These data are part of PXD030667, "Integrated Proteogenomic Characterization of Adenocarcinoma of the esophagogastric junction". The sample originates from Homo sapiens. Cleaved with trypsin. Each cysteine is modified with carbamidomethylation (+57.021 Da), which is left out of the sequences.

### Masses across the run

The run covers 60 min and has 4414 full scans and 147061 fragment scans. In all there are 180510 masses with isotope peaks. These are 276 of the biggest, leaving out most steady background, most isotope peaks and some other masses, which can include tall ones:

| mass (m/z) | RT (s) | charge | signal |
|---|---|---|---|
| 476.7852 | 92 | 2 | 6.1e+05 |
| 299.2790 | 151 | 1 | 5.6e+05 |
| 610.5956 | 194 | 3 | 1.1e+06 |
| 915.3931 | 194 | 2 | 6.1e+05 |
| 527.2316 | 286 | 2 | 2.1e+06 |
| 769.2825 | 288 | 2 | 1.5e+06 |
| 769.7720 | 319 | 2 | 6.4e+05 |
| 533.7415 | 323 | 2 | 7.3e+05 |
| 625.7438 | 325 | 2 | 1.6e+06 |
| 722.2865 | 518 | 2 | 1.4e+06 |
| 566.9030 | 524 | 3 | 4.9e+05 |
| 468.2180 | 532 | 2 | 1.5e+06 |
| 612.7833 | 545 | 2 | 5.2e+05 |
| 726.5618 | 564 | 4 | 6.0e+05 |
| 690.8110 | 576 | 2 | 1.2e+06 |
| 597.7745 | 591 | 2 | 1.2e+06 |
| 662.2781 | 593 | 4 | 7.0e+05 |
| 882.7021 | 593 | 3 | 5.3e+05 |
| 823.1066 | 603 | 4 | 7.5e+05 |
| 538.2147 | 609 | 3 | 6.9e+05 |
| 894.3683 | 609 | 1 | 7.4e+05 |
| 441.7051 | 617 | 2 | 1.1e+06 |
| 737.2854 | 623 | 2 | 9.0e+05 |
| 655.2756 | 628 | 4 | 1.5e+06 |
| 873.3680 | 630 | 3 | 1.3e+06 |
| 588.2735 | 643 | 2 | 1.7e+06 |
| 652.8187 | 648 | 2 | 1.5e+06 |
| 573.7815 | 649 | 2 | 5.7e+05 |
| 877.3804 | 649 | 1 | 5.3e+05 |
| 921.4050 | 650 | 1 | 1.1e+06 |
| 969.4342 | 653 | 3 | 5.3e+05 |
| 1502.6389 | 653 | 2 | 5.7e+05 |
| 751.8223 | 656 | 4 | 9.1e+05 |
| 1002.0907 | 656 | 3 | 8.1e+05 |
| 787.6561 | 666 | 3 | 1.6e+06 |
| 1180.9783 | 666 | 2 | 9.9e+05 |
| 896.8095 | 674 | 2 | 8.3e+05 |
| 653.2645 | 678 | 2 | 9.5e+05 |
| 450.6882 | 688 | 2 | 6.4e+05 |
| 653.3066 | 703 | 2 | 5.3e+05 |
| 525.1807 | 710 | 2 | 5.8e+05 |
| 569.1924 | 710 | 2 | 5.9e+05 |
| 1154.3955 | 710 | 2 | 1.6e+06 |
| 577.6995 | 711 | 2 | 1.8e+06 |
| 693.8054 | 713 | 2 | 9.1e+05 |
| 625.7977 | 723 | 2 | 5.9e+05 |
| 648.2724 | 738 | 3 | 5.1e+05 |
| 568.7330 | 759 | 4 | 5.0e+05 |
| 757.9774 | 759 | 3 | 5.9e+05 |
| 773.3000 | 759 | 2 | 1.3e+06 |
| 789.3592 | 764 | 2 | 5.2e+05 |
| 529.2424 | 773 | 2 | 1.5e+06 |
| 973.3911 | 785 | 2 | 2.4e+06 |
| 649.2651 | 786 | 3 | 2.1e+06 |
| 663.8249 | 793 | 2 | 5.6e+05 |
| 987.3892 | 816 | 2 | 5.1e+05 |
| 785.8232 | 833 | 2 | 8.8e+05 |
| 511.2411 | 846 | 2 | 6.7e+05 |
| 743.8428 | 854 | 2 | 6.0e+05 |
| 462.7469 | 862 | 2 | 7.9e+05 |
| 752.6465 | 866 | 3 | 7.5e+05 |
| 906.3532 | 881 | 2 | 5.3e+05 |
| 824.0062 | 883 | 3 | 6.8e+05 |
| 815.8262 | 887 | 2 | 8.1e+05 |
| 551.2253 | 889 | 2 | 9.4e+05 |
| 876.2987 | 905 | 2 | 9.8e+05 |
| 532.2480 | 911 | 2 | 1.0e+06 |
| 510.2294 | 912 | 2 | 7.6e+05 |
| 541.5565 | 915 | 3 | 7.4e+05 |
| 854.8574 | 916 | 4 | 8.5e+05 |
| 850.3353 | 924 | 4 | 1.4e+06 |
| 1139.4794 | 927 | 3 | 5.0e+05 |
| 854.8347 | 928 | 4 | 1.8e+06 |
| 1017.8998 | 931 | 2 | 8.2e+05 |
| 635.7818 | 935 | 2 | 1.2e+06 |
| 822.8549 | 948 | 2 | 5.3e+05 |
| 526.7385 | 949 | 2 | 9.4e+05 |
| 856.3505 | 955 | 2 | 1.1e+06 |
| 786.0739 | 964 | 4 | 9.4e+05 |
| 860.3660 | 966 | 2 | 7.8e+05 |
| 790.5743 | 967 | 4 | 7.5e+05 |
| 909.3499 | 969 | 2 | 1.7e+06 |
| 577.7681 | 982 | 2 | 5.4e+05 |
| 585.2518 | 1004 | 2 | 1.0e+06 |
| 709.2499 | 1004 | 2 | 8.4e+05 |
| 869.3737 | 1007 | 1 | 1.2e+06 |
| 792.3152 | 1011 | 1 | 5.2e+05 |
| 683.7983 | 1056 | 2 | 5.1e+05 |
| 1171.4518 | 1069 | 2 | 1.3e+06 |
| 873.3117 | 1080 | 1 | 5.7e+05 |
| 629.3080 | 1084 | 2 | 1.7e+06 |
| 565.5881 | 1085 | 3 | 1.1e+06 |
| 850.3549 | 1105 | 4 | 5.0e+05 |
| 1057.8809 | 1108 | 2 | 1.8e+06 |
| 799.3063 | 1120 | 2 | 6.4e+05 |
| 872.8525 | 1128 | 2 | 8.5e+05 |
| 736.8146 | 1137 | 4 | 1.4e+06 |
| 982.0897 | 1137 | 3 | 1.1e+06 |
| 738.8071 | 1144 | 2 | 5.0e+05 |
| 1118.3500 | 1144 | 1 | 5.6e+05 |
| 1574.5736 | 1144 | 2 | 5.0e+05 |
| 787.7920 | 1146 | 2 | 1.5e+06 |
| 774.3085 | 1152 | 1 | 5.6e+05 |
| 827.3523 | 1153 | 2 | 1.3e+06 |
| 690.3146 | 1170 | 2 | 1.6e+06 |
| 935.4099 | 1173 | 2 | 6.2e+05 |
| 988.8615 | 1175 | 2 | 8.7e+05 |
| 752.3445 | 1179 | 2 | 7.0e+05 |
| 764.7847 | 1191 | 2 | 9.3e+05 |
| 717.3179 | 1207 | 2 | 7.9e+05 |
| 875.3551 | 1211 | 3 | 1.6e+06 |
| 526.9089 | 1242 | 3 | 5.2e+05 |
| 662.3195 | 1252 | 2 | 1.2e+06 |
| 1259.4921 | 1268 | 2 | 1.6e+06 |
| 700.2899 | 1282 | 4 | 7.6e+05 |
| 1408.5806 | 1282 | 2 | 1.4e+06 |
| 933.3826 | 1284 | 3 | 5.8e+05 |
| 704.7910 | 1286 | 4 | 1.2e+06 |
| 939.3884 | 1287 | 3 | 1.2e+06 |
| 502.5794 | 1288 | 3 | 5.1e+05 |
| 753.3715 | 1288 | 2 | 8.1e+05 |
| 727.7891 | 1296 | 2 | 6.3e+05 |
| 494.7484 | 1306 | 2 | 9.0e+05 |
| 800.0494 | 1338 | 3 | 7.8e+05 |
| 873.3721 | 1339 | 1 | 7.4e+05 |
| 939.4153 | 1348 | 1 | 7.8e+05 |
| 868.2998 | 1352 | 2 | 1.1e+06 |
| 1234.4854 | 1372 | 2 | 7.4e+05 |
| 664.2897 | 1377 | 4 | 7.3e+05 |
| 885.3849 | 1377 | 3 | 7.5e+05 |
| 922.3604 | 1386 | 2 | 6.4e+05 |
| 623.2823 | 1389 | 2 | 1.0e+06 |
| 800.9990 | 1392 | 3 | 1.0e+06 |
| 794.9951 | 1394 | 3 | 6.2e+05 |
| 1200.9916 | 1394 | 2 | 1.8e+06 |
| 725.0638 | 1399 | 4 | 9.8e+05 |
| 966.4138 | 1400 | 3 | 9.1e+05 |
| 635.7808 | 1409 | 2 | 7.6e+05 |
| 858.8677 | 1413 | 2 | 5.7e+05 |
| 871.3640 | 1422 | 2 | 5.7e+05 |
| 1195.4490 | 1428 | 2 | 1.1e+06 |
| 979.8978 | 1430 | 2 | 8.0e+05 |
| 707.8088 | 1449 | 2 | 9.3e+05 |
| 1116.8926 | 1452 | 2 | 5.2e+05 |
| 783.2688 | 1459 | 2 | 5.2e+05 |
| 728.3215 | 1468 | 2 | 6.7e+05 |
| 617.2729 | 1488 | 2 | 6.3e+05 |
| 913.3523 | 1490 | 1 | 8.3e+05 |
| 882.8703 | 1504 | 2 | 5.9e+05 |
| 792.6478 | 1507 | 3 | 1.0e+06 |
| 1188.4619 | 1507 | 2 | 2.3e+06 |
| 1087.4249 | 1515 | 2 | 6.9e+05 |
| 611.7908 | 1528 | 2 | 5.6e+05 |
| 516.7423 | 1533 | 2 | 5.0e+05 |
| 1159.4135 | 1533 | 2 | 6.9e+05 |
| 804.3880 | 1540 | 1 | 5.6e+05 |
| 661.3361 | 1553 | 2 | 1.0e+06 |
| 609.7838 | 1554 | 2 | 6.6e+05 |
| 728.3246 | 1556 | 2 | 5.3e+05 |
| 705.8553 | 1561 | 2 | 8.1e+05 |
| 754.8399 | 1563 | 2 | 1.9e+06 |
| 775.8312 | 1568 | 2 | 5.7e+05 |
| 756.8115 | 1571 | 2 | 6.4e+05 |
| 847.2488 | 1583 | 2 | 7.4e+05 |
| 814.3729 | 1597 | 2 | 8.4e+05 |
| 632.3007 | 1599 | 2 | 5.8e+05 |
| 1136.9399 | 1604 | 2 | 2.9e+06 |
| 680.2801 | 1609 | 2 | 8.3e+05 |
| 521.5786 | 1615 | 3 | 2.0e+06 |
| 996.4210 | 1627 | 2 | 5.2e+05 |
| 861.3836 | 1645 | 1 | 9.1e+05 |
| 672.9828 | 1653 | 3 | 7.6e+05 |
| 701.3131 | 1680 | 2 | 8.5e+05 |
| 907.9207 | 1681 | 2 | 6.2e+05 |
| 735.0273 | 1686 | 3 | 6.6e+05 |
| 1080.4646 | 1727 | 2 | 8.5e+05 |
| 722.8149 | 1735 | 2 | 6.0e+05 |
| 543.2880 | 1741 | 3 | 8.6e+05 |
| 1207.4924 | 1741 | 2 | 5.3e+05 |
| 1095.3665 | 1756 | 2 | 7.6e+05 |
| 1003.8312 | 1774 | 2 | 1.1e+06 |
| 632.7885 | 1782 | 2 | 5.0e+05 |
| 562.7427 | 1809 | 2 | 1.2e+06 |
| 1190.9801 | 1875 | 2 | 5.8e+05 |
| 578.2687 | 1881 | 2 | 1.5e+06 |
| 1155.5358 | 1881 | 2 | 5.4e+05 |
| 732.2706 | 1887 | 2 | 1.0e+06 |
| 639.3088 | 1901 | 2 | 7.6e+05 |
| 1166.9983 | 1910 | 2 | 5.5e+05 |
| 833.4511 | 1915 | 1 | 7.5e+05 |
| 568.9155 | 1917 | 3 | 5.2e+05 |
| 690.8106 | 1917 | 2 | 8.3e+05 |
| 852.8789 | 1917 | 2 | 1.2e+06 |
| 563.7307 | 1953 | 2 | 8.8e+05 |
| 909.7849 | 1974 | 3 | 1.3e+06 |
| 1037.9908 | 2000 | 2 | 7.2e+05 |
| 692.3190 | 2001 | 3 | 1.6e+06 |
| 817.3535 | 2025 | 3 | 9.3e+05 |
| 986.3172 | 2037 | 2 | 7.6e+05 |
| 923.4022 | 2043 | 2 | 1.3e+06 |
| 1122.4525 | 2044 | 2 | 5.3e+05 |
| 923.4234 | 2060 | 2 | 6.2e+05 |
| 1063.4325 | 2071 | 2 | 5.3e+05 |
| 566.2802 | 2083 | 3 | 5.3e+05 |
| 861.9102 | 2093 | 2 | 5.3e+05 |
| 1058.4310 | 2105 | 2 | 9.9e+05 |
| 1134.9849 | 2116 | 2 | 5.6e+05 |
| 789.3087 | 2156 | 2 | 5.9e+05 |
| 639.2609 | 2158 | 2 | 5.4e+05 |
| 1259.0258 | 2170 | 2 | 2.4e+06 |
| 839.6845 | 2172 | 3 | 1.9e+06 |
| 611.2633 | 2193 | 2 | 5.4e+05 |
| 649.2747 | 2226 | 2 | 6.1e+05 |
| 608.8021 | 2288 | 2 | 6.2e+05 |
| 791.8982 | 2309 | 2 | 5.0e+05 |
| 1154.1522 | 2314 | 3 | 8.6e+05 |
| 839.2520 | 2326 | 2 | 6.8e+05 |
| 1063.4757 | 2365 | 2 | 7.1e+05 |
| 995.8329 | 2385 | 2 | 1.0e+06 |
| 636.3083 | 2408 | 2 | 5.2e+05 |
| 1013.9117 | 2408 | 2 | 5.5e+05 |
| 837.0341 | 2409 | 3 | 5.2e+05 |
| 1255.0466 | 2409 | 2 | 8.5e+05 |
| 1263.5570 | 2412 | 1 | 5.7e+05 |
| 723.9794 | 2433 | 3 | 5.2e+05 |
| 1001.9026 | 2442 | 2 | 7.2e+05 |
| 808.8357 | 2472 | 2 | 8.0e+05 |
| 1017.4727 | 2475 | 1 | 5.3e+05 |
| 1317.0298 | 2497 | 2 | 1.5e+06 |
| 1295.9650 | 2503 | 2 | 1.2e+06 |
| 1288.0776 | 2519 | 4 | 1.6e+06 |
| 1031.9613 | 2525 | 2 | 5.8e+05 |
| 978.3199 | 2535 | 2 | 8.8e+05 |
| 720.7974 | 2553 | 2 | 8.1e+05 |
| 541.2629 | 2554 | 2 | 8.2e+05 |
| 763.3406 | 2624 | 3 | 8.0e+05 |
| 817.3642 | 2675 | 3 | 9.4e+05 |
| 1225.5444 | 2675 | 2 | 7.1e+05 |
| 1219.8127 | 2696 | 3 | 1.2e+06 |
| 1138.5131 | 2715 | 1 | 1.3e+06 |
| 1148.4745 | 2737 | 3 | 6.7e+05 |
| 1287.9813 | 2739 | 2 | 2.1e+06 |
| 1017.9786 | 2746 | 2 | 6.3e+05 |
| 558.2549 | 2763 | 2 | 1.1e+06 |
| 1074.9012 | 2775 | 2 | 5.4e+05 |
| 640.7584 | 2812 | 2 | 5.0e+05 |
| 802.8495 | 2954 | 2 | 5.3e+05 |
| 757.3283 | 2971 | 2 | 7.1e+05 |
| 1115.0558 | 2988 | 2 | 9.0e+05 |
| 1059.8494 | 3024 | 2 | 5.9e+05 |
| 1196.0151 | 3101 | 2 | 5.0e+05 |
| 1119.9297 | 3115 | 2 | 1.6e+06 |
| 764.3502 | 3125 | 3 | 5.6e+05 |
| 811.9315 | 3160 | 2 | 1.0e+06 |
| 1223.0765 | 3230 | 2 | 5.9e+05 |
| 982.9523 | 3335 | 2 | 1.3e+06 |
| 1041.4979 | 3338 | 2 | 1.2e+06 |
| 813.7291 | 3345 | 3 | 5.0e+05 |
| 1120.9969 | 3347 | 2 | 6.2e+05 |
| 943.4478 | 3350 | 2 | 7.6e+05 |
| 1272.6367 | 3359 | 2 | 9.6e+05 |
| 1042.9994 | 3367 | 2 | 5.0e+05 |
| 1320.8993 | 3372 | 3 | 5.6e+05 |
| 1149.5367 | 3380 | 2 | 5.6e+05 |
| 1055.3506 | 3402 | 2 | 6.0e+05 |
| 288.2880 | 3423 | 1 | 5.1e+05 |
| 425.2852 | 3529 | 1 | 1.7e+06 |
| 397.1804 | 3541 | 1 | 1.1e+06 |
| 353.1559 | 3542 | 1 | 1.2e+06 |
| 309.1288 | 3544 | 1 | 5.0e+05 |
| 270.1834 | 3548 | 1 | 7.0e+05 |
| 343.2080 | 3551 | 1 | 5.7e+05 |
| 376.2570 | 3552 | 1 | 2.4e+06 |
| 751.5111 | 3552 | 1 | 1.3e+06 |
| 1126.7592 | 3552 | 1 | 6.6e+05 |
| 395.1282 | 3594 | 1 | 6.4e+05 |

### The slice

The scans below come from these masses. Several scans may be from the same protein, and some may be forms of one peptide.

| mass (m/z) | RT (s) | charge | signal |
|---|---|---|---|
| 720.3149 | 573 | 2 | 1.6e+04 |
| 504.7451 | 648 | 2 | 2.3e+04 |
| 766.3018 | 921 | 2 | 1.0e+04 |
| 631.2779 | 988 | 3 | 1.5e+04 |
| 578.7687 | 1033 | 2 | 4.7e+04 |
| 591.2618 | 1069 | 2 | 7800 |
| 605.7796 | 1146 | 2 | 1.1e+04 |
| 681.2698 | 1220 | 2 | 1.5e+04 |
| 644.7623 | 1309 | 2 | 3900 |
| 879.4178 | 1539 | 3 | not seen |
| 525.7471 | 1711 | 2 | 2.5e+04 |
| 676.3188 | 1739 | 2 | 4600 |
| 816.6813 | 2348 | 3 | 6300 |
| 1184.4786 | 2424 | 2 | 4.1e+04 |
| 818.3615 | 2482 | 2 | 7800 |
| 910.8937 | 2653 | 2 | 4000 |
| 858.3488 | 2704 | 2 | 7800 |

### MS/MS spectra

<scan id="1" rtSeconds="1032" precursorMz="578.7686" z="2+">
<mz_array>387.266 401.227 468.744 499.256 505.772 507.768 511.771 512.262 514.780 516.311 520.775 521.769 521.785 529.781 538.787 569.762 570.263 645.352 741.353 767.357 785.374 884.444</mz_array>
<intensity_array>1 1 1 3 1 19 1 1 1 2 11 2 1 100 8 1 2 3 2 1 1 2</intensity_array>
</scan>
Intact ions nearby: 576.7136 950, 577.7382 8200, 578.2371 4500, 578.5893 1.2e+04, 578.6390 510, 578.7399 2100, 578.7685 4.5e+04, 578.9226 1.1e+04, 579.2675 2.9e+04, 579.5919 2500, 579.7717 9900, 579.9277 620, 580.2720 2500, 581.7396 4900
Explained peaks: {"y3 +LVR": 387.27, "y4 +E": 516.31, "y5 +E": 645.35, "y6²⁺ +R": 401.23, "b7-H3PO4": 785.37, "b8-H3PO4": 884.44, "parent-H3PO4²⁺": 529.78, "parent-H2O²⁺": 569.76, "parent-NH3²⁺": 570.26}
Top hit: S(+79.97)TSREELVR
Probability: 0.50
Alternative assignments: STS(+79.97)REELVR (prob. 0.35); ST(+79.97)SREELVR (prob. 0.10)
Too few site-determining ions to place the modification firmly.

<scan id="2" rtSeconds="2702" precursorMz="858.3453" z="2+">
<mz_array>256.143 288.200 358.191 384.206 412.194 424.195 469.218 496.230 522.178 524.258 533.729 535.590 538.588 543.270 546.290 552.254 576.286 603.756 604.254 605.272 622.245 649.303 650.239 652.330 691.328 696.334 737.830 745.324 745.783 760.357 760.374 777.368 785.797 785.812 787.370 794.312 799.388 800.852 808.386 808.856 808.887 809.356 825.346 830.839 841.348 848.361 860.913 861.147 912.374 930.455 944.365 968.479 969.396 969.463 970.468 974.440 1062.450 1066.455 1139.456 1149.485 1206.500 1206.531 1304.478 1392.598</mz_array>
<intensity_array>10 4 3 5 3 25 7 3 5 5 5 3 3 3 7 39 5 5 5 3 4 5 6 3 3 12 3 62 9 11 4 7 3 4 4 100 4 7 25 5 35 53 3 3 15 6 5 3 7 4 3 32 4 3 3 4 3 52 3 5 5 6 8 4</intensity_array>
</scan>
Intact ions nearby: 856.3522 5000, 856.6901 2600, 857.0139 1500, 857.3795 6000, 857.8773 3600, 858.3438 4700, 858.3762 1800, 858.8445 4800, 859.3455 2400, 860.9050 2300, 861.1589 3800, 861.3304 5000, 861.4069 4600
Explained peaks: {"y2 +LR": 288.20, "y4 +EE": 546.29, "y6 +S(+79.97)Q": 841.35, "y7 +A": 912.37, "y8 +G": 969.40, "y9 +P": 1066.46, "y9²⁺": 533.73, "y11 +GT(+79.97)": 1304.48, "y12²⁺ +W": 745.78, "y13²⁺ +P": 794.31, "b4": 412.19, "b5 +G": 469.22, "b6 +T(+79.97)": 650.24, "y9-H3PO4": 968.48, "y10-H3PO4": 1149.49, "y11-H3PO4": 1206.50, "y11-H3PO4²⁺": 603.76, "y12-H3PO4": 1392.60, "y13-H3PO4²⁺": 745.32, "y13-NH3²⁺": 785.80, "b6-H3PO4": 552.25, "b7-H3PO4": 649.30, "b9-H3PO4": 777.37, "b10-H3PO4": 944.37, "parent-H3PO4²⁺": 809.36, "y11-H3PO4²⁺ iso1": 604.25}
Top hit: GAPWGT(+79.97)PGAS(+79.97)QEELR
Probability: 0.99

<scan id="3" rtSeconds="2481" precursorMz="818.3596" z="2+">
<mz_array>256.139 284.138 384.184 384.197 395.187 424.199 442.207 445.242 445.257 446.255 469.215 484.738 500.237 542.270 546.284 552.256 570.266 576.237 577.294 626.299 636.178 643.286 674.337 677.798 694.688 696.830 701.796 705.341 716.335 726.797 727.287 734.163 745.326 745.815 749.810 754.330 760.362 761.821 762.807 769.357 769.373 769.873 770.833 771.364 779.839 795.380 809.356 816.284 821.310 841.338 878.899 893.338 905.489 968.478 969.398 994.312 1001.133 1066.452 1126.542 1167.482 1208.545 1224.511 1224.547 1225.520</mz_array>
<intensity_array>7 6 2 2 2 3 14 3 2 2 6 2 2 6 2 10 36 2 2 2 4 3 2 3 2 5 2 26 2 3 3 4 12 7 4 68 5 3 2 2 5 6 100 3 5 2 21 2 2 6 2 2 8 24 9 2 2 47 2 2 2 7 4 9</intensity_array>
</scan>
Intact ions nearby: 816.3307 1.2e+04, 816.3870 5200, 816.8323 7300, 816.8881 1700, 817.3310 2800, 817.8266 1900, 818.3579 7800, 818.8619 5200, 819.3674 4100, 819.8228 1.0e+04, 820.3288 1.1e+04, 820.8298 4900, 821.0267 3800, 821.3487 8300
Relative to scan 2, the neutral mass is about 79.97 Da lighter. Recurring here: scan 2's b5, y4, y6, y8 and y9. Shifted by that mass, divided by the ion's charge: scan 2's b6 to 570.27, y11 to 1224.51, y13²⁺ to 754.33.
Explained peaks: {"y4": 546.28, "y5 +Q": 674.34, "y6 +S(+79.97)": 841.34, "y8 +GA": 969.40, "y9 +P": 1066.45, "y10 +T": 1167.48, "y11 +G": 1224.51, "y13²⁺ +PW": 754.33, "b5": 469.22, "b6 +T": 570.27, "b9 +PGA": 795.38, "y9-H3PO4": 968.48, "y9-H3PO4²⁺": 484.74, "y11-H3PO4": 1126.54, "y13-H3PO4²⁺": 705.34, "y13-H2O²⁺": 745.33, "y13-NH3²⁺": 745.82, "b6-H2O": 552.26, "a6": 542.27, "parent-H3PO4²⁺": 769.37, "parent-H2O²⁺": 809.36, "PW internal": 284.14, "PWGT internal": 442.21, "parent-H3PO4²⁺ iso1": 769.87, "y11 iso1": 1225.52}
Top hit: GAPWGTPGAS(+79.97)QEELR
Probability: 0.99

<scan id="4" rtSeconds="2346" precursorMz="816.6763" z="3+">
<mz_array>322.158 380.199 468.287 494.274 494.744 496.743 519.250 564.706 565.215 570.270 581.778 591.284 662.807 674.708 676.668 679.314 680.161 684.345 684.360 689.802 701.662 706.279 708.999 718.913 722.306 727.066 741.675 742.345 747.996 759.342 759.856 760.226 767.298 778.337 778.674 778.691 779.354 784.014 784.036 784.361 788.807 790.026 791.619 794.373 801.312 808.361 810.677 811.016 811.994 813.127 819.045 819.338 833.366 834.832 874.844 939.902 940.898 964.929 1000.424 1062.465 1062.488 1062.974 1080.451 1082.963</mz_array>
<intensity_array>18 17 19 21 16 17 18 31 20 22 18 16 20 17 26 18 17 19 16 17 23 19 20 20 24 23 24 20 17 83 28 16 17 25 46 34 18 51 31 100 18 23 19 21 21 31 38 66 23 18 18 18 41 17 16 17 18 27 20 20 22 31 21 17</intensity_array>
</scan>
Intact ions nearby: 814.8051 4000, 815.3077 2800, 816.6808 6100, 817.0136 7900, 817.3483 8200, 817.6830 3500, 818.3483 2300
Explained peaks: {"y5": 519.25, "y8 +PCG": 833.37, "y10²⁺ +QS(+79.97)": 564.71, "y16²⁺": 834.83, "y18²⁺ +LP": 939.90, "y21³⁺ +LHF": 759.34, "b5": 570.27, "b9²⁺": 494.74, "b11²⁺ +SS": 581.78, "b15²⁺": 808.36, "y17-NH3²⁺": 874.84, "parent-H3PO4³⁺": 784.04, "parent-H2O³⁺": 810.68, "parent-NH3³⁺": 811.02}
Top hit: DGLHFLPHASSSAQS(+79.97)PCGSPGMK
Probability: 0.85
Alternative assignments: something else (prob. 0.15)

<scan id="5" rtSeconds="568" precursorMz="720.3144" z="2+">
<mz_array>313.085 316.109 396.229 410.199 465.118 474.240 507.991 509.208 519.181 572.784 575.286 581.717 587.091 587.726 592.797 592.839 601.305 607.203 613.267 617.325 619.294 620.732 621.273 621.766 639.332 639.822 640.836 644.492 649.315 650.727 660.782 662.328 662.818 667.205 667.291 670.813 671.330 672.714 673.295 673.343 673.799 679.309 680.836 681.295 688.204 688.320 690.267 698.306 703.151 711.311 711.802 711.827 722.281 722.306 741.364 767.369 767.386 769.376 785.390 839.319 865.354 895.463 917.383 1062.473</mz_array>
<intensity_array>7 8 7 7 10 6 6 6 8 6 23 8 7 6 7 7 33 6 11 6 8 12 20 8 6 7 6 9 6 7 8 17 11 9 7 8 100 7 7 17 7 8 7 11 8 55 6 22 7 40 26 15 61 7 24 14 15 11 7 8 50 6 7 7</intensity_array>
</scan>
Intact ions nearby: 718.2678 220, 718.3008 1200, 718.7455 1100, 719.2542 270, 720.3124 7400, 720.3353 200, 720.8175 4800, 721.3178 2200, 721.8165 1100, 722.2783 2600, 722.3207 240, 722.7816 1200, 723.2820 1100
Explained peaks: {"y5": 601.31, "y7 +PS(+79.97)": 865.35, "y10²⁺ +TM(+15.99)K": 621.27, "b5": 575.29, "y7-H3PO4": 767.39, "y8-H3PO4": 895.46, "y11-H2O²⁺": 660.78, "b7-H3PO4": 741.36, "parent-H3PO4²⁺": 671.33, "parent-CH4SO²⁺": 688.32, "parent-H2O²⁺": 711.31, "parent-NH3²⁺": 711.80, "PTM(+15.99)K internal": 474.24}
Top hit: TPTM(+15.99)KPS(+79.97)PSQNR
Probability: 0.90

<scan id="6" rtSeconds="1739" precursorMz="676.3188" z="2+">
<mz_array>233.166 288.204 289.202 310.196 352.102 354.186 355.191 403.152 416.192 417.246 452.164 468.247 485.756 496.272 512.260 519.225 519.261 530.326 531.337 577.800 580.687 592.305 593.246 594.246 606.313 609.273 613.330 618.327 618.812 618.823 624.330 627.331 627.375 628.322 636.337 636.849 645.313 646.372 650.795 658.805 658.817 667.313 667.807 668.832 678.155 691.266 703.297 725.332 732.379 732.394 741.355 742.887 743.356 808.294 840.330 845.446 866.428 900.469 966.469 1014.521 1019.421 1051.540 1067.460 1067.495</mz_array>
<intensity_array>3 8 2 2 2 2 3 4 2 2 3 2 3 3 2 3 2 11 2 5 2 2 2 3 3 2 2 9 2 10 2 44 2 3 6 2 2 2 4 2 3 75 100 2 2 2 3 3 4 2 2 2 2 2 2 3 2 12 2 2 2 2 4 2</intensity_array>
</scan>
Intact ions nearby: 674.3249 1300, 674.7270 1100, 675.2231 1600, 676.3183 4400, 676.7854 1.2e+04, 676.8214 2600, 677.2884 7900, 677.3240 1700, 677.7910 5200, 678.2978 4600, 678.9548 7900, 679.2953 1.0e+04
Explained peaks: {"y2 +LR": 288.20, "y3 +E": 417.25, "y4 +L": 530.33, "y6 +SD": 732.39, "y8 +PA": 900.47, "y9 +S(+79.97)": 1067.46, "b3 +QRS(+79.97)": 452.16, "y5-NH3": 628.32, "b3-H3PO4": 354.19, "b7-NH3²⁺": 403.15, "b9-H3PO4": 966.47, "parent-H3PO4²⁺": 627.33, "parent-H2O²⁺": 667.31, "parent-NH3²⁺": 667.81}
Top hit: QRS(+79.97)PASDLELR
Probability: 0.99

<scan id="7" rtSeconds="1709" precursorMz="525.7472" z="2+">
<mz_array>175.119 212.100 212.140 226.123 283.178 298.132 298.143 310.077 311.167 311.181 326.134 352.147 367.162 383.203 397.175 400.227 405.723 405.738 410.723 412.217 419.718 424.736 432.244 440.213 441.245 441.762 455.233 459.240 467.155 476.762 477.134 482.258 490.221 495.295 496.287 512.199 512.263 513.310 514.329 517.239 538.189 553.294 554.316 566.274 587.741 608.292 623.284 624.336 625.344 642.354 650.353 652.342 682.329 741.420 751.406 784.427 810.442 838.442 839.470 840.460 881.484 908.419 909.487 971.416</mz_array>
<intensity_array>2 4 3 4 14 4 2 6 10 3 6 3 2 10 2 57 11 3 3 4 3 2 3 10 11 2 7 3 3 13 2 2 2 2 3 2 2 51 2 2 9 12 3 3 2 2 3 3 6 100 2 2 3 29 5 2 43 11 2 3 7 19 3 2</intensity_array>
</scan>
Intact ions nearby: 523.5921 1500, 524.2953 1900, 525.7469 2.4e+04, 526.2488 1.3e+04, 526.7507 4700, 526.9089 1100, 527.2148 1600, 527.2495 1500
Explained peaks: {"y1 +R": 175.12, "y3 +PQ": 400.23, "y4 +L": 513.31, "y5 +E": 642.35, "y6 +V": 741.42, "y7 +S(+79.97)": 908.42, "b3 +AAS(+79.97)": 310.08, "b5 +VE": 538.19, "y3-NH3": 383.20, "y4-NH3": 496.29, "y5-H2O": 624.34, "y7-H3PO4": 810.44, "y7-H3PO4²⁺": 405.72, "y8-H3PO4": 881.48, "y8-H3PO4²⁺": 441.25, "b3-H3PO4": 212.10, "b4-H3PO4": 311.17, "b5-H3PO4": 440.21, "b6-H3PO4": 553.29, "b7-H3PO4": 650.35, "parent-H3PO4²⁺": 476.76, "parent-NH3²⁺": 517.24}
Top hit: AAS(+79.97)VELPQR
Probability: 0.99

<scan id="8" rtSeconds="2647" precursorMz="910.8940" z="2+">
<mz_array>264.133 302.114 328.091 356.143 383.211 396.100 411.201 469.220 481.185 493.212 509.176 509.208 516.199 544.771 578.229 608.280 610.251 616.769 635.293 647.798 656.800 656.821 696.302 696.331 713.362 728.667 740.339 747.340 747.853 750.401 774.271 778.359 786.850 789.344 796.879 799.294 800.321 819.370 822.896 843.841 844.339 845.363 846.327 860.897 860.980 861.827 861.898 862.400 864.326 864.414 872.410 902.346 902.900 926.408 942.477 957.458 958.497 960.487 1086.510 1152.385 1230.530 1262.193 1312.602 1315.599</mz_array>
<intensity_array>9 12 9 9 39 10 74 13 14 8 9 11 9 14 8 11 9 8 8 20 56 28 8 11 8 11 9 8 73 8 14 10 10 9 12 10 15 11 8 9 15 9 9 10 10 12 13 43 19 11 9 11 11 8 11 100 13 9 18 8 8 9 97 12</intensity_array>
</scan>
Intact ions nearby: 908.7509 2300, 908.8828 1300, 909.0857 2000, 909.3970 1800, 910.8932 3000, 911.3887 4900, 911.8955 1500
Explained peaks: {"y8": 957.46, "y9 +E": 1086.51, "y10²⁺ +E": 608.28, "y11 +P": 1312.60, "y11²⁺": 656.80, "y14²⁺ +PS(+79.97)I": 845.36, "b3 +MPS(+79.97)": 396.10, "b4 +I": 509.18, "b7 +PEE": 864.33, "y6-H2O": 713.36, "y11-H2O²⁺": 647.80, "y13-H3PO4²⁺": 747.85, "b4-H3PO4": 411.20, "b7-H2O": 846.33, "a4": 481.19, "parent-H3PO4²⁺": 861.90, "PEE internal": 356.14}
Top hit: MPS(+79.97)IPEEPEQGELER
Probability: 0.99

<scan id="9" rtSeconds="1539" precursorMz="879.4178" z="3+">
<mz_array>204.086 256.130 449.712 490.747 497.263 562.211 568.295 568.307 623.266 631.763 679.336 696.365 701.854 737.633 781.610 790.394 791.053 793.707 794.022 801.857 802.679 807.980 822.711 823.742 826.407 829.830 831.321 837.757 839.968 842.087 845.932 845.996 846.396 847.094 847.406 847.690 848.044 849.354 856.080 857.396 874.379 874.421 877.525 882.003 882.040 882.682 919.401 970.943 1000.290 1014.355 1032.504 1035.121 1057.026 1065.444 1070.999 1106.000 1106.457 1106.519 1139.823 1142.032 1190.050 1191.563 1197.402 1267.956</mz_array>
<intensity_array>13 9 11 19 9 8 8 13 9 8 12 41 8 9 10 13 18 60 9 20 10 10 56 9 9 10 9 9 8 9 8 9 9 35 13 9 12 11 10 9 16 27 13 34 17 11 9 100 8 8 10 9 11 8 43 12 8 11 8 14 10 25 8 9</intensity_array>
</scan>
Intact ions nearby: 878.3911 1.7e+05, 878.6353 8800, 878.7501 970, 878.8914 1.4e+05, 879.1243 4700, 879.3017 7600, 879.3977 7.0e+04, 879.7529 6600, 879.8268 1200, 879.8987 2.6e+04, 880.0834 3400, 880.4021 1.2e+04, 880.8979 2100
Explained peaks: {"y7": 826.41, "y9²⁺ +PG": 490.75, "y15²⁺": 790.39, "y18²⁺ +PPS(+79.97)": 970.94, "y21²⁺ +AAQ": 1106.00, "y23²⁺ +PA": 1190.05, "y23³⁺": 793.71, "y24³⁺ +S": 822.71, "b6": 497.26, "b7 +A": 568.31, "b8 +Q": 696.37, "y21-H3PO4²⁺": 1057.03, "b8-NH3": 679.34, "SPA internal": 256.13}
Top hit: AVSPAAAQPPS(+79.97)PSSAEKPGDEPGRPR
Probability: 0.90

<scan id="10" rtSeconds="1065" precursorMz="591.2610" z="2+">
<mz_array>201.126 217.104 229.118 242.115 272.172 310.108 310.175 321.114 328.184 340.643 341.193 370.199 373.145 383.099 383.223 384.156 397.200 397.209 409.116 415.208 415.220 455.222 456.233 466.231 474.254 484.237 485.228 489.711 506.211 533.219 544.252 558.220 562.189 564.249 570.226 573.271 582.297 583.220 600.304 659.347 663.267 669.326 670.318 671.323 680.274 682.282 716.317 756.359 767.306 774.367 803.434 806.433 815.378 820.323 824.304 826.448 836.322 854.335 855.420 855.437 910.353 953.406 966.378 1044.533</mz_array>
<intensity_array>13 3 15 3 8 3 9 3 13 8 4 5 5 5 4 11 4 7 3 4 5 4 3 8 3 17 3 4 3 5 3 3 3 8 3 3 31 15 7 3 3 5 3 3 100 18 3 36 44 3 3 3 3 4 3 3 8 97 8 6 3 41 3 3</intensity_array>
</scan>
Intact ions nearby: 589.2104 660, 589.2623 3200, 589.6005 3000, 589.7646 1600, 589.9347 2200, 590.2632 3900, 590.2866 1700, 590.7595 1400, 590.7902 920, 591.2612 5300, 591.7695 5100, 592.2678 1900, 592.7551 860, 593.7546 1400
Explained peaks: {"y2 +PR": 272.17, "y5 +GSS(+79.97)": 583.22, "y6 +P": 680.27, "y6²⁺": 340.64, "y7 +S": 767.31, "y7²⁺": 384.16, "y8 +S": 854.34, "y9 +V": 953.41, "b2 +EV": 229.12, "b3 +V": 328.18, "b4 +S": 415.22, "b9": 910.35, "y3-H3PO4": 341.19, "y6-H3PO4": 582.30, "y7-H3PO4": 669.33, "y8-H3PO4": 756.36, "y8-H2O": 836.32, "y9-H3PO4": 855.44, "b3-H2O": 310.18, "b4-H2O": 397.21, "b5-H2O": 484.24, "a2": 201.13, "SPG internal": 242.12}
Top hit: EVVSSPGSS(+79.97)PR
Probability: 0.95

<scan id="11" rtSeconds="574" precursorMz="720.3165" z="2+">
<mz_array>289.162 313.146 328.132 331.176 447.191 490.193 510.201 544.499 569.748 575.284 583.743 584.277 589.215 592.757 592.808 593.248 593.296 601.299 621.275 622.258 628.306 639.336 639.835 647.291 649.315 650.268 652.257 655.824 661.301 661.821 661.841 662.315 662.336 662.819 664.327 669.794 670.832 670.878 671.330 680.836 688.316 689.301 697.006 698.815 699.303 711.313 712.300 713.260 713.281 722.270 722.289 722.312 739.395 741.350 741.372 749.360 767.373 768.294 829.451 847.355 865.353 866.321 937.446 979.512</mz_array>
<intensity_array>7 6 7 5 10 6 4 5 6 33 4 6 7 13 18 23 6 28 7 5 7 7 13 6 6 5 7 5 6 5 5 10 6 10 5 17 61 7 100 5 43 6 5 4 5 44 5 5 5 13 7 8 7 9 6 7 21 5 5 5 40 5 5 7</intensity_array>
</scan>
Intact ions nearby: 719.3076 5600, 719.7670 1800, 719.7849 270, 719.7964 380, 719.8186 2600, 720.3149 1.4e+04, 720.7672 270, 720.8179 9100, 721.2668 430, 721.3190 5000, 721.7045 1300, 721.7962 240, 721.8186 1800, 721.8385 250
The same precursor as scan 5 and at about the same time. Recurring here: that scan's b5, y5, y7 and y10²⁺.
Explained peaks: {"y2 +NR": 289.16, "y5 +PSQ": 601.30, "y6 +S(+79.97)": 768.29, "y7 +P": 865.35, "y10²⁺ +TM(+15.99)K": 621.28, "y11²⁺ +P": 669.79, "b4": 447.19, "b5 +K": 575.28, "y5-NH3": 584.28, "y7-H3PO4": 767.37, "y7-H2O": 847.36, "b7-H3PO4": 741.35, "parent-H3PO4²⁺": 671.33, "parent-CH4SO²⁺": 688.32, "parent-H2O²⁺": 711.31}
Top hit: TPTM(+15.99)KPS(+79.97)PSQNR
Probability: 0.95

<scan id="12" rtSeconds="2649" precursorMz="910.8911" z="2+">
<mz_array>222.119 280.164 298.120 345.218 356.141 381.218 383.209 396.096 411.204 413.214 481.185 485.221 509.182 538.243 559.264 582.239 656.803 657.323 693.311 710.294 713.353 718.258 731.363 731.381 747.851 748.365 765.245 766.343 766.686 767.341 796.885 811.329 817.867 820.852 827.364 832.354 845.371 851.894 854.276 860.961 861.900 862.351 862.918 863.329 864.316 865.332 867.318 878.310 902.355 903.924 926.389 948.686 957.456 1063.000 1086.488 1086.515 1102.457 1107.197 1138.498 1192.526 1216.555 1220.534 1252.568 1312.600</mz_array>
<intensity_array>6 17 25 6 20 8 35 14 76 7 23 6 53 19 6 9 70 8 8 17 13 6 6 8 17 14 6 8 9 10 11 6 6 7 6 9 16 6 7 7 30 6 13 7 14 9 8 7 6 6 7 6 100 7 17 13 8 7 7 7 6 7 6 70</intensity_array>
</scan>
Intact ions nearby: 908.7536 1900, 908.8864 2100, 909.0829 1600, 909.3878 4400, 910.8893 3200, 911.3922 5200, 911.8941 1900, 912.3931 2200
Same precursor as scan 8 and at about the same time. The peaks in common include that scan's b3, b4, b7, y8, y9, y11, y11²⁺ and y14²⁺.
Explained peaks: {"y6": 731.36, "y8 +PE": 957.46, "y9 +E": 1086.52, "y11 +PE": 1312.60, "y11²⁺": 656.80, "y12²⁺ +I": 713.35, "y14²⁺ +PS(+79.97)": 845.37, "b3 +MPS(+79.97)": 396.10, "b4 +I": 509.18, "b7 +PEE": 864.32, "y13-H3PO4²⁺": 747.85, "b3-H3PO4": 298.12, "b4-H3PO4": 411.20, "b7-H3PO4": 766.34, "a4": 481.19, "parent-H3PO4²⁺": 861.90, "PEEPE internal": 582.24, "PEEPEQ internal": 710.29}
Top hit: MPS(+79.97)IPEEPEQGELER
Probability: 0.99

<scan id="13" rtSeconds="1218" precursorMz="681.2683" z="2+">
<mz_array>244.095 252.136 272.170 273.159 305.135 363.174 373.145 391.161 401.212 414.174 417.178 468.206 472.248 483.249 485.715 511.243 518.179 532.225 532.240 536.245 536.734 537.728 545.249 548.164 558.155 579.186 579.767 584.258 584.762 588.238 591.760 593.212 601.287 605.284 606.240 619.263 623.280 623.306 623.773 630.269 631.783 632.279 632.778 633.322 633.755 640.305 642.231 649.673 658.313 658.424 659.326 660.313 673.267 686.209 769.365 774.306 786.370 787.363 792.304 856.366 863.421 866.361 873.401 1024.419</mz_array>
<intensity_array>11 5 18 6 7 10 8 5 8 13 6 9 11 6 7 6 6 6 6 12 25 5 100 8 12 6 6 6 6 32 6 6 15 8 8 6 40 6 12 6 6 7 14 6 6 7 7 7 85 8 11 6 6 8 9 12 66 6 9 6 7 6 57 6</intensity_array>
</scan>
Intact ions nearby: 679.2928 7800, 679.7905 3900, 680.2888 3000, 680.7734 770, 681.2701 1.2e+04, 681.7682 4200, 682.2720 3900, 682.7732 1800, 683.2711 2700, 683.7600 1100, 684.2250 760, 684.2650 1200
Explained peaks: {"y2 +PR": 272.17, "y3 +E": 401.21, "y4 +A": 472.25, "y5 +E": 601.29, "y6 +G": 658.31, "y7 +Q": 786.37, "y8 +S": 873.40, "y5-NH3": 584.26, "y6-H2O": 640.31, "y10-H3PO4²⁺": 545.25, "b4-H3PO4": 391.16, "b5-H2O": 558.16, "b6-H2O": 686.21, "b8-H3PO4": 792.30, "parent-H3PO4²⁺": 632.28}
Top hit: SSS(+79.97)FSQGEAEPR
Probability: 0.60
Alternative assignments: SS(+79.97)SFSQGEAEPR (prob. 0.25); S(+79.97)SSFSQGEAEPR (prob. 0.10)
Too few site-determining ions to place the modification firmly.

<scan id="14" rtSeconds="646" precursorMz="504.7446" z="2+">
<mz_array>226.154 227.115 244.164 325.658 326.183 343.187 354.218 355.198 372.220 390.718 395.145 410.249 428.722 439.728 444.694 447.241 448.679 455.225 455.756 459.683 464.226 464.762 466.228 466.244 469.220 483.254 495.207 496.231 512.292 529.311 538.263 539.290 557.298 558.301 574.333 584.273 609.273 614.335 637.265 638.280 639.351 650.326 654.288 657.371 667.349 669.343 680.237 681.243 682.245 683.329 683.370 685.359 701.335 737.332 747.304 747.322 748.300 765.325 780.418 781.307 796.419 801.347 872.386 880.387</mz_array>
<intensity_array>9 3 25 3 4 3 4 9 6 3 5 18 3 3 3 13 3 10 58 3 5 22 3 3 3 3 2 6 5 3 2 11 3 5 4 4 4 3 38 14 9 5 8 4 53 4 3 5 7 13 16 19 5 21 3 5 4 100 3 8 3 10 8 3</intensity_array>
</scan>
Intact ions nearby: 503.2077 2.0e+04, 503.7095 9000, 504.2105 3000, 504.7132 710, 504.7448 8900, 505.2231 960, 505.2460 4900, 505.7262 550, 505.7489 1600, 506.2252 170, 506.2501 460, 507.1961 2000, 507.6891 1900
Explained peaks: {"y2 +PK": 244.16, "y3 +Q": 372.22, "y5 +LE": 614.34, "y7²⁺ +RS(+79.97)": 469.22, "b3 +ARS(+79.97)": 395.15, "b5 +LE": 637.27, "b6 +Q": 765.33, "y2-H2O": 226.15, "y3-NH3": 355.20, "y4-H2O": 483.25, "y6-H3PO4": 683.37, "b4-H3PO4": 410.25, "b5-H3PO4": 539.29, "b6-H3PO4": 667.35, "b6-H2O": 747.32, "b6-NH3": 748.30, "a5": 609.27, "a6": 737.33, "parent-H3PO4²⁺": 455.76, "parent-NH3²⁺": 496.23}
Top hit: ARS(+79.97)LEQPK
Probability: 0.99

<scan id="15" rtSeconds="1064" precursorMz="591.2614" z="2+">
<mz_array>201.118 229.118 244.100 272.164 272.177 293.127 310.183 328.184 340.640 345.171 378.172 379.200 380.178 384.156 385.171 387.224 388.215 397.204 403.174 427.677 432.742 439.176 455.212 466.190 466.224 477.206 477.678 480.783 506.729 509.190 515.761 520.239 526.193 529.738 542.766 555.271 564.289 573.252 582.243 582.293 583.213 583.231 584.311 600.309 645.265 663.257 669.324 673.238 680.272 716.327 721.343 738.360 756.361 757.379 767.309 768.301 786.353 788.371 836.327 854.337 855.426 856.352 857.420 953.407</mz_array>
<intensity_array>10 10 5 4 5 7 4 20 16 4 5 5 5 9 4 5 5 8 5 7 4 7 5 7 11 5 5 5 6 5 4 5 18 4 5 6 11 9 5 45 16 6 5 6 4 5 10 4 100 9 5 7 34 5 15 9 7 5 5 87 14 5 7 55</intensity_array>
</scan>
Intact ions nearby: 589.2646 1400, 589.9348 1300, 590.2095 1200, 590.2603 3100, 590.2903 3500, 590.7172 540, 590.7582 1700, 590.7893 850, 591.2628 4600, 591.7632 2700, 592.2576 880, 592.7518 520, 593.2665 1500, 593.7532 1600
Same precursor as scan 10 and at about the same time. The peaks in common include scan 10's b3, y5, y6, y6²⁺, y7, y7²⁺, y8 and y9.
Explained peaks: {"y3 +S(+79.97)PR": 439.18, "y4 +S": 526.19, "y5 +G": 583.23, "y6 +P": 680.27, "y6²⁺": 340.64, "y7 +S": 767.31, "y7²⁺": 384.16, "y8 +S": 854.34, "y8²⁺": 427.68, "y9 +V": 953.41, "y9²⁺": 477.21, "b2 +EV": 229.12, "b3 +V": 328.18, "y6-H3PO4": 582.29, "y6-NH3": 663.26, "y7-H3PO4": 669.32, "y8-H3PO4": 756.36, "y8-H2O": 836.33, "y9-H3PO4": 855.43, "b4-H2O": 397.20}
Top hit: EVVSSPGSS(+79.97)PR
Probability: 0.90
Alternative assignments: EVVSSPGS(+79.97)SPR (prob. 0.10)
Too few site-determining ions to place the modification firmly.

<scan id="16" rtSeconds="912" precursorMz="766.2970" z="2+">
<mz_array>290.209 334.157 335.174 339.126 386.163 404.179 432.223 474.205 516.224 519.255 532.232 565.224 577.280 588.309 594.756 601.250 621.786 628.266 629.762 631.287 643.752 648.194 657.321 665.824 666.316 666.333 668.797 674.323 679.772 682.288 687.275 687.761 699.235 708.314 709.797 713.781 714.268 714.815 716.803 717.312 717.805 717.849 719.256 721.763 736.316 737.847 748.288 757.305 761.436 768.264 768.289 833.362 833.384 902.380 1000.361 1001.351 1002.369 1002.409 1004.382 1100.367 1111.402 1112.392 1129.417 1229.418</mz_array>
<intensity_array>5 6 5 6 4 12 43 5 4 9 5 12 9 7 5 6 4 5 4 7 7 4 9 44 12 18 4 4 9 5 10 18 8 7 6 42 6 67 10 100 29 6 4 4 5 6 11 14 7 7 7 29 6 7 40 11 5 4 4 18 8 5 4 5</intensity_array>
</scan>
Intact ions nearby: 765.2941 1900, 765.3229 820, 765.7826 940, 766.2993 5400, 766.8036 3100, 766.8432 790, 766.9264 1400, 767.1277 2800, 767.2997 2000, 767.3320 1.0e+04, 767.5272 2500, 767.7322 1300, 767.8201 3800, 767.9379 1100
Explained peaks: {"y3 +GMK": 335.17, "y4 +P": 432.22, "y5 +S": 519.26, "y7 +CG": 736.32, "y8 +P": 833.36, "y9 +S(+79.97)": 1000.36, "y12²⁺ +SAQ": 643.75, "y13²⁺ +S": 687.28, "b5": 404.18, "b6 +Q": 532.23, "b7 +S(+79.97)": 699.24, "b11": 1100.37, "y9-H3PO4": 902.38, "y10-NH3": 1111.40, "y12-H3PO4²⁺": 594.76, "y14-H2O²⁺": 721.76, "b5-H2O": 386.16, "b7-H3PO4": 601.25, "b11-H3PO4": 1002.41, "parent-H3PO4²⁺": 717.31, "parent-H2O²⁺": 757.31}
Top hit: ASSSAQS(+79.97)PCGSPGMK
Probability: 0.99

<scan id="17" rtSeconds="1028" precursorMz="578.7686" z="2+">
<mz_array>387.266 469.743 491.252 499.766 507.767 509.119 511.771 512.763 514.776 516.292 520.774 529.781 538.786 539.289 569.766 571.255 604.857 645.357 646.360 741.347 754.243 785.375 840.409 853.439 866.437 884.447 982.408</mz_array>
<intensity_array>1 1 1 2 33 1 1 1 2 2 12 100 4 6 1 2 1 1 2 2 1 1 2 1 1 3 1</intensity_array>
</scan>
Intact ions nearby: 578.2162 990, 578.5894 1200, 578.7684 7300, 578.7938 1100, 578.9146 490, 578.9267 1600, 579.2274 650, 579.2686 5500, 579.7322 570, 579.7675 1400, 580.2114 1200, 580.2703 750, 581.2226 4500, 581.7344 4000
Explained peaks: {"y3 +LVR": 387.27, "y5 +EE": 645.36, "b8": 982.41, "b7-H3PO4": 785.38, "b8-H3PO4": 884.45, "parent-H3PO4²⁺": 529.78, "parent-H2O²⁺": 569.77}
Top hit: S(+79.97)TSREELVR
Probability: 0.45
Alternative assignments: STS(+79.97)REELVR (prob. 0.40); ST(+79.97)SREELVR (prob. 0.15)
Too few site-determining ions to place the modification firmly.

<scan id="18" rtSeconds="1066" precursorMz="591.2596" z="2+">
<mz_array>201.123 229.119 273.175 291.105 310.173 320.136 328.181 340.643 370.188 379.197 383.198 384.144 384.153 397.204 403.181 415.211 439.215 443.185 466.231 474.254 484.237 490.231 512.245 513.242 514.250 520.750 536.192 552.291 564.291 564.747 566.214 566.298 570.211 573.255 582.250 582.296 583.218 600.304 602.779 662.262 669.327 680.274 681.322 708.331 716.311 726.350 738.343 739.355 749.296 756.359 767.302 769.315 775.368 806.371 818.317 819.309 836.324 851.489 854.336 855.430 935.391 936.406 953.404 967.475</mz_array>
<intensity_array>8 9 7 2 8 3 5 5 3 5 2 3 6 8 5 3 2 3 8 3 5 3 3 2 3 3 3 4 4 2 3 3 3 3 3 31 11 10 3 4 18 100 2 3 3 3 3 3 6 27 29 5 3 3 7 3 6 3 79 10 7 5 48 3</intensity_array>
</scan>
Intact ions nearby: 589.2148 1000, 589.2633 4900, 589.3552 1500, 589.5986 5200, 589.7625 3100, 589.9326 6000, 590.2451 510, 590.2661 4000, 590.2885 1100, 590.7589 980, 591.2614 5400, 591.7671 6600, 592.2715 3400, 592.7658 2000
Same precursor as scan 10 and at about the same time. Shared peaks include that scan's b4, y5, y6, y6²⁺, y7, y7²⁺, y8 and y9.
Explained peaks: {"y5": 583.22, "y6 +P": 680.27, "y6²⁺": 340.64, "y7 +S": 767.30, "y7²⁺": 384.15, "y8 +S": 854.34, "y9 +V": 953.40, "b2 +EV": 229.12, "b3 +V": 328.18, "b4 +S": 415.21, "y6-H3PO4": 582.30, "y6-H2O": 662.26, "y7-H3PO4": 669.33, "y7-H2O": 749.30, "y8-H3PO4": 756.36, "y8-H2O": 836.32, "y9-H3PO4": 855.43, "y9-H2O": 935.39, "b3-H2O": 310.17, "b4-H2O": 397.20, "b5-H2O": 484.24, "a2": 201.12, "parent-H2O²⁺": 582.25}
Top hit: EVVSSPGSS(+79.97)PR
Probability: 0.75
Alternative assignments: EVVSSPGS(+79.97)SPR (prob. 0.20)
Too few site-determining ions to place the modification firmly.

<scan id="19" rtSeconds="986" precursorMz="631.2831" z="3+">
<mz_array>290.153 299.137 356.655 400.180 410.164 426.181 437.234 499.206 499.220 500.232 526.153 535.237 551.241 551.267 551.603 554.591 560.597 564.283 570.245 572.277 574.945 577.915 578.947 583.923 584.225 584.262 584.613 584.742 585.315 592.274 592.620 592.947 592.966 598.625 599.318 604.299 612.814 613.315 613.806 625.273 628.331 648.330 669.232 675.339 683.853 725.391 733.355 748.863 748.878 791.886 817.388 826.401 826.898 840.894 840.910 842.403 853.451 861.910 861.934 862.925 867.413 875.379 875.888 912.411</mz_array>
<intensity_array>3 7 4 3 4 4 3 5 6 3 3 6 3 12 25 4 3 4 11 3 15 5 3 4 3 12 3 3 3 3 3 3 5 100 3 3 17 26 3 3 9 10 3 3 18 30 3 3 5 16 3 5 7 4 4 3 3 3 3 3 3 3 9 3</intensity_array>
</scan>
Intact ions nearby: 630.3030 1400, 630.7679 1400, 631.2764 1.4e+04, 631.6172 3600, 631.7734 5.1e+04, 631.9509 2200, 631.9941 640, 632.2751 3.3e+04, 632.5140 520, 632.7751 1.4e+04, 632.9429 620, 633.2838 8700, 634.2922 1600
Explained peaks: {"y5": 628.33, "y6 +P": 725.39, "y7 +Q": 853.45, "y9²⁺ +HH": 564.28, "y10²⁺ +P": 612.81, "y11²⁺ +A": 648.33, "y12²⁺ +A": 683.85, "y14²⁺ +SE": 791.89, "y15²⁺ +S(+79.97)": 875.38, "y15³⁺": 583.92, "b5": 526.15, "b11²⁺": 584.23, "y10-NH3²⁺": 604.30, "y12-NH3²⁺": 675.34, "y15-H3PO4²⁺": 826.40, "y16-H3PO4²⁺": 861.91, "b4-H3PO4": 299.14, "b6-H3PO4": 499.22, "b7-H3PO4": 570.25, "b11-H3PO4²⁺": 535.24, "parent-H3PO4³⁺": 598.63, "parent-H2O³⁺": 625.27, "PHHQ internal": 500.23, "y10²⁺ iso1": 613.32, "y15-H3PO4²⁺ iso1": 826.90}
Top hit: AAS(+79.97)SEAAPHHQPPLENR
Probability: 0.95
Alternative assignments: AASS(+79.97)EAAPHHQPPLENR (prob. 0.05)
Too few site-determining ions to place the modification firmly.

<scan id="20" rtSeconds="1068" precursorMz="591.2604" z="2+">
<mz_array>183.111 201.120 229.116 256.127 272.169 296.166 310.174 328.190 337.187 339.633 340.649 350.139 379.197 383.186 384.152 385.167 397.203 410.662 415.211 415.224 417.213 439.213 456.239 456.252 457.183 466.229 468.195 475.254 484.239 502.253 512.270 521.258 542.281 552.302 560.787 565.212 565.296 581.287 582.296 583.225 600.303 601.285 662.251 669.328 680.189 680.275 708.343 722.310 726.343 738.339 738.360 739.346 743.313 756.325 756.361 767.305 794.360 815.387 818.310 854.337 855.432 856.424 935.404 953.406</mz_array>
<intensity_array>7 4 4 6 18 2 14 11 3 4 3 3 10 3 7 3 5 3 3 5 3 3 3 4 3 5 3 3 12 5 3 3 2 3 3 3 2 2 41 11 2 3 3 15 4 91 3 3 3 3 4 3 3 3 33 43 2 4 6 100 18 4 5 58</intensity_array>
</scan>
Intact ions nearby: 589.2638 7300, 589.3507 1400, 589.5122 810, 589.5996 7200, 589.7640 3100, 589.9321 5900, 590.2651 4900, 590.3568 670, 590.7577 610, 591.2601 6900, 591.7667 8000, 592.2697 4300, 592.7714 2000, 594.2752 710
Same precursor as scan 10 and at about the same time. Recurring here: scan 10's b4, y2, y5, y6, y7, y7²⁺, y8 and y9.
Explained peaks: {"y2 +PR": 272.17, "y5 +GSS(+79.97)": 583.23, "y6 +P": 680.28, "y7 +S": 767.31, "y7²⁺": 384.15, "y8 +S": 854.34, "y9 +V": 953.41, "b2 +EV": 229.12, "b3 +V": 328.19, "b4 +S": 415.22, "b5 +S": 502.25, "y5-H2O": 565.21, "y6-H3PO4": 582.30, "y7-H3PO4": 669.33, "y8-H3PO4": 756.36, "y9-H3PO4": 855.43, "y9-H2O": 935.40, "y9-H2O²⁺": 468.20, "b3-H2O": 310.17, "b4-H2O": 397.20, "b5-H2O": 484.24, "b6-H2O": 581.29, "a2": 201.12, "parent-H3PO4²⁺": 542.28}
Top hit: EVVSSPGSS(+79.97)PR
Probability: 0.85
Alternative assignments: EVVSSPGS(+79.97)SPR (prob. 0.10)
Too few site-determining ions to place the modification firmly.

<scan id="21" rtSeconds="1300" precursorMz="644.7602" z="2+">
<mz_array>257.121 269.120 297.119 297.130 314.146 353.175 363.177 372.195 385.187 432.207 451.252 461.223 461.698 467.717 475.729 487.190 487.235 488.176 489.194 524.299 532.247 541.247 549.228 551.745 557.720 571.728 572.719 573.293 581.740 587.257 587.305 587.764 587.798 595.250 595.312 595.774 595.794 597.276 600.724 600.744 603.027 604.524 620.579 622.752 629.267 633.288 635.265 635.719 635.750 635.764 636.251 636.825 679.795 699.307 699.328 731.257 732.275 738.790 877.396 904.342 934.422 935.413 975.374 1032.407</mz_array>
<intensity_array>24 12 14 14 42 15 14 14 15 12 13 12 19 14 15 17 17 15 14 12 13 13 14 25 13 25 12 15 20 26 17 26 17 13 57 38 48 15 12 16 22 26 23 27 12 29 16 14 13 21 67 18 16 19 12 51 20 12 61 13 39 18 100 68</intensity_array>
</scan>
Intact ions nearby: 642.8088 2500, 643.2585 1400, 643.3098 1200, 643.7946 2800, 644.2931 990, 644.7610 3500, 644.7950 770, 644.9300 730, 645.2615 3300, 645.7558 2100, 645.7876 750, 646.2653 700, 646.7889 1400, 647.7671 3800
Explained peaks: {"y6": 731.26, "y8 +PF": 975.37, "y9 +G": 1032.41, "b3 +AGQ": 257.12, "b4 +G": 314.15, "y4-H3PO4": 432.21, "y6-H3PO4": 633.29, "y8-H3PO4": 877.40, "y9-H3PO4": 934.42, "y9-H3PO4²⁺": 467.72, "y10-H2O²⁺": 571.73, "y11-NH3²⁺": 600.72, "b4-NH3": 297.12, "b6-NH3": 541.25, "parent-H3PO4²⁺": 595.77, "parent-H2O²⁺": 635.76, "parent-NH3²⁺": 636.25}
Top hit: AGQGPFSNS(+79.97)SEK
Probability: 0.45
Alternative assignments: AGQGPFSNSS(+79.97)EK (prob. 0.40); AGQGPFS(+79.97)NSSEK (prob. 0.05)
Too few site-determining ions to place the modification firmly.

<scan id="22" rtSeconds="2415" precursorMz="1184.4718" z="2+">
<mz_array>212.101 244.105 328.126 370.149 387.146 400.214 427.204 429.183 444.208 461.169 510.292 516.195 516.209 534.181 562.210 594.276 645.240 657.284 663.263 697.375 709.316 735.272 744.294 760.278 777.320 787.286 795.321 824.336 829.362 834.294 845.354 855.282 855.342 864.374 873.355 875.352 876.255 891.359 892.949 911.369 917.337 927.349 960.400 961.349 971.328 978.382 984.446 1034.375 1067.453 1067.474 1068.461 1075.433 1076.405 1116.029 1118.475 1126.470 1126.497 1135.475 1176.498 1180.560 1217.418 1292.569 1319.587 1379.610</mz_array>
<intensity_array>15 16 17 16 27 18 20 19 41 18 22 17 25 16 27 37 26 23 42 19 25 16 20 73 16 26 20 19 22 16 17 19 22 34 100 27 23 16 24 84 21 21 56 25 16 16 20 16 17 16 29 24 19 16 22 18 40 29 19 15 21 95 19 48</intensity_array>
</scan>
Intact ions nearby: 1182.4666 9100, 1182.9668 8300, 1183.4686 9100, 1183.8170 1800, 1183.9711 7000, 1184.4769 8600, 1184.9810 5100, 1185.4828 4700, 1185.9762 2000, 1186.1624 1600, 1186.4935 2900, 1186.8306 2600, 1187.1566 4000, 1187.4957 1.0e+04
Explained peaks: {"y6": 594.28, "y7 +D": 709.32, "y8 +D": 824.34, "y9 +S": 911.37, "y11 +GV": 1067.45, "y13 +PQ": 1292.57, "y14 +S": 1379.61, "b7": 876.26, "b4-H3PO4": 387.15, "b6-H3PO4": 663.26, "b8-H3PO4": 891.36, "b8-H2O": 971.33, "parent-H3PO4²⁺": 1135.48}
Top hit: DTTS(+79.97)FEDISPQGVSDDSSTGSR
Probability: 0.50
Alternative assignments: DTT(+79.97)SFEDISPQGVSDDSSTGSR (prob. 0.20); DT(+79.97)TSFEDISPQGVSDDSSTGSR (prob. 0.15)
Too few site-determining ions to place the modification firmly.

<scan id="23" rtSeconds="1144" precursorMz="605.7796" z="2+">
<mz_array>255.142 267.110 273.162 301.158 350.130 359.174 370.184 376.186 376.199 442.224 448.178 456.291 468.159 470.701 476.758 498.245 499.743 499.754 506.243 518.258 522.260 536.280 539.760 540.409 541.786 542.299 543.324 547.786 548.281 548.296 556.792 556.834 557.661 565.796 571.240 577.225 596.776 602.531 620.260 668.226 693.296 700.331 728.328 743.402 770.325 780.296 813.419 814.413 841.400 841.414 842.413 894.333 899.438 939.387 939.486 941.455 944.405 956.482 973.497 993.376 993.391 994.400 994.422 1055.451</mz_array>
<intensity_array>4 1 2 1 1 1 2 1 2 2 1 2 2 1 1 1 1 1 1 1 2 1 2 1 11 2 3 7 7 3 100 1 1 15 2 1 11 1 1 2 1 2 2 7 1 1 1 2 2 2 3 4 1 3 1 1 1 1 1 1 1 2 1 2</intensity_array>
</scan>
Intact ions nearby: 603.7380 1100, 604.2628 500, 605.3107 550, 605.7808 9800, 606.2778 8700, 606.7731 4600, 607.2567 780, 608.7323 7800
Explained peaks: {"y4": 456.29, "y5 +S": 543.32, "y7 +AE": 743.40, "b3 +RGS": 301.16, "b4 +S(+79.97)": 468.16, "b9": 939.39, "y2-NH3": 255.14, "y10-H3PO4": 956.48, "b4-H3PO4": 370.18, "b8-H3PO4": 728.33, "b9-H3PO4": 841.41, "parent-H3PO4²⁺": 556.79, "parent-H2O²⁺": 596.78}
Top hit: RGSS(+79.97)AESALPR
Probability: 0.90
Alternative assignments: RGS(+79.97)SAESALPR (prob. 0.10)
Too few site-determining ions to place the modification firmly.

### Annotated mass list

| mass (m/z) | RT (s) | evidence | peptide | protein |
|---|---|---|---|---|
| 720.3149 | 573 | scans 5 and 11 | TPTM(+15.99)KPS(+79.97)PSQNR | SPEG |
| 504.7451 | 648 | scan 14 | ARS(+79.97)LEQPK | SPEG |
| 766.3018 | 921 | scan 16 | ASSSAQS(+79.97)PCGSPGMK | CCDC88A |
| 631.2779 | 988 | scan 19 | AAS(+79.97)SEAAPHHQPPLENR (site uncertain) | SPEG |
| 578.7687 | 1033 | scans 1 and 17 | S(+79.97)TSREELVR (site uncertain) | SPEG |
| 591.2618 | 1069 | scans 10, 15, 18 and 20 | EVVSSPGSS(+79.97)PR | SPEG |
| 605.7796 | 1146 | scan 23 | RGSS(+79.97)AESALPR (site uncertain) | SPEG |
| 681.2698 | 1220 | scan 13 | SSS(+79.97)FSQGEAEPR (site uncertain) | SPEG |
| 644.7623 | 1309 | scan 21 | AGQGPFSNS(+79.97)SEK (site uncertain) | SPEG |
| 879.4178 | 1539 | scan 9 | AVSPAAAQPPS(+79.97)PSSAEKPGDEPGRPR | SPEG |
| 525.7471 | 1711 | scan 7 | AAS(+79.97)VELPQR | SPEG |
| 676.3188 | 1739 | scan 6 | QRS(+79.97)PASDLELR | SPEG |
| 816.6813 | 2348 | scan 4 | DGLHFLPHASSSAQS(+79.97)PCGSPGMK | CCDC88A |
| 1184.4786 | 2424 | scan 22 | DTTS(+79.97)FEDISPQGVSDDSSTGSR (site uncertain) | CCDC88A |
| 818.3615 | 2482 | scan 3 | GAPWGTPGAS(+79.97)QEELR | SPEG |
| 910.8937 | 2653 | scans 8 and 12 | MPS(+79.97)IPEEPEQGELER | SPEG |
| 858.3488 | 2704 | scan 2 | GAPWGT(+79.97)PGAS(+79.97)QEELR | SPEG |

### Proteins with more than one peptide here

- Scans 1, 2, 3, 5, 6, 7, 8, 9, 10, 11, 12, 13, 14, 15, 17, 18, 19, 20, 21 and 23: 13 peptides of Striated muscle preferentially expressed protein kinase (SPEG, Q15772). These scans cover residues 433-440, 444-458, 483-493, 504-512, 547-572, 847-858, 1170-1184, 2012-2022, 2035-2043, 2107-2123, 2128-2139, 2754-2765 and 2937-2947 of its 3267 residues.
- Scans 4, 16 and 22: 3 peptides of Girdin (CCDC88A, Q3V6T2). These scans cover residues 219-241 and 1558-1579 of its 1871 residues.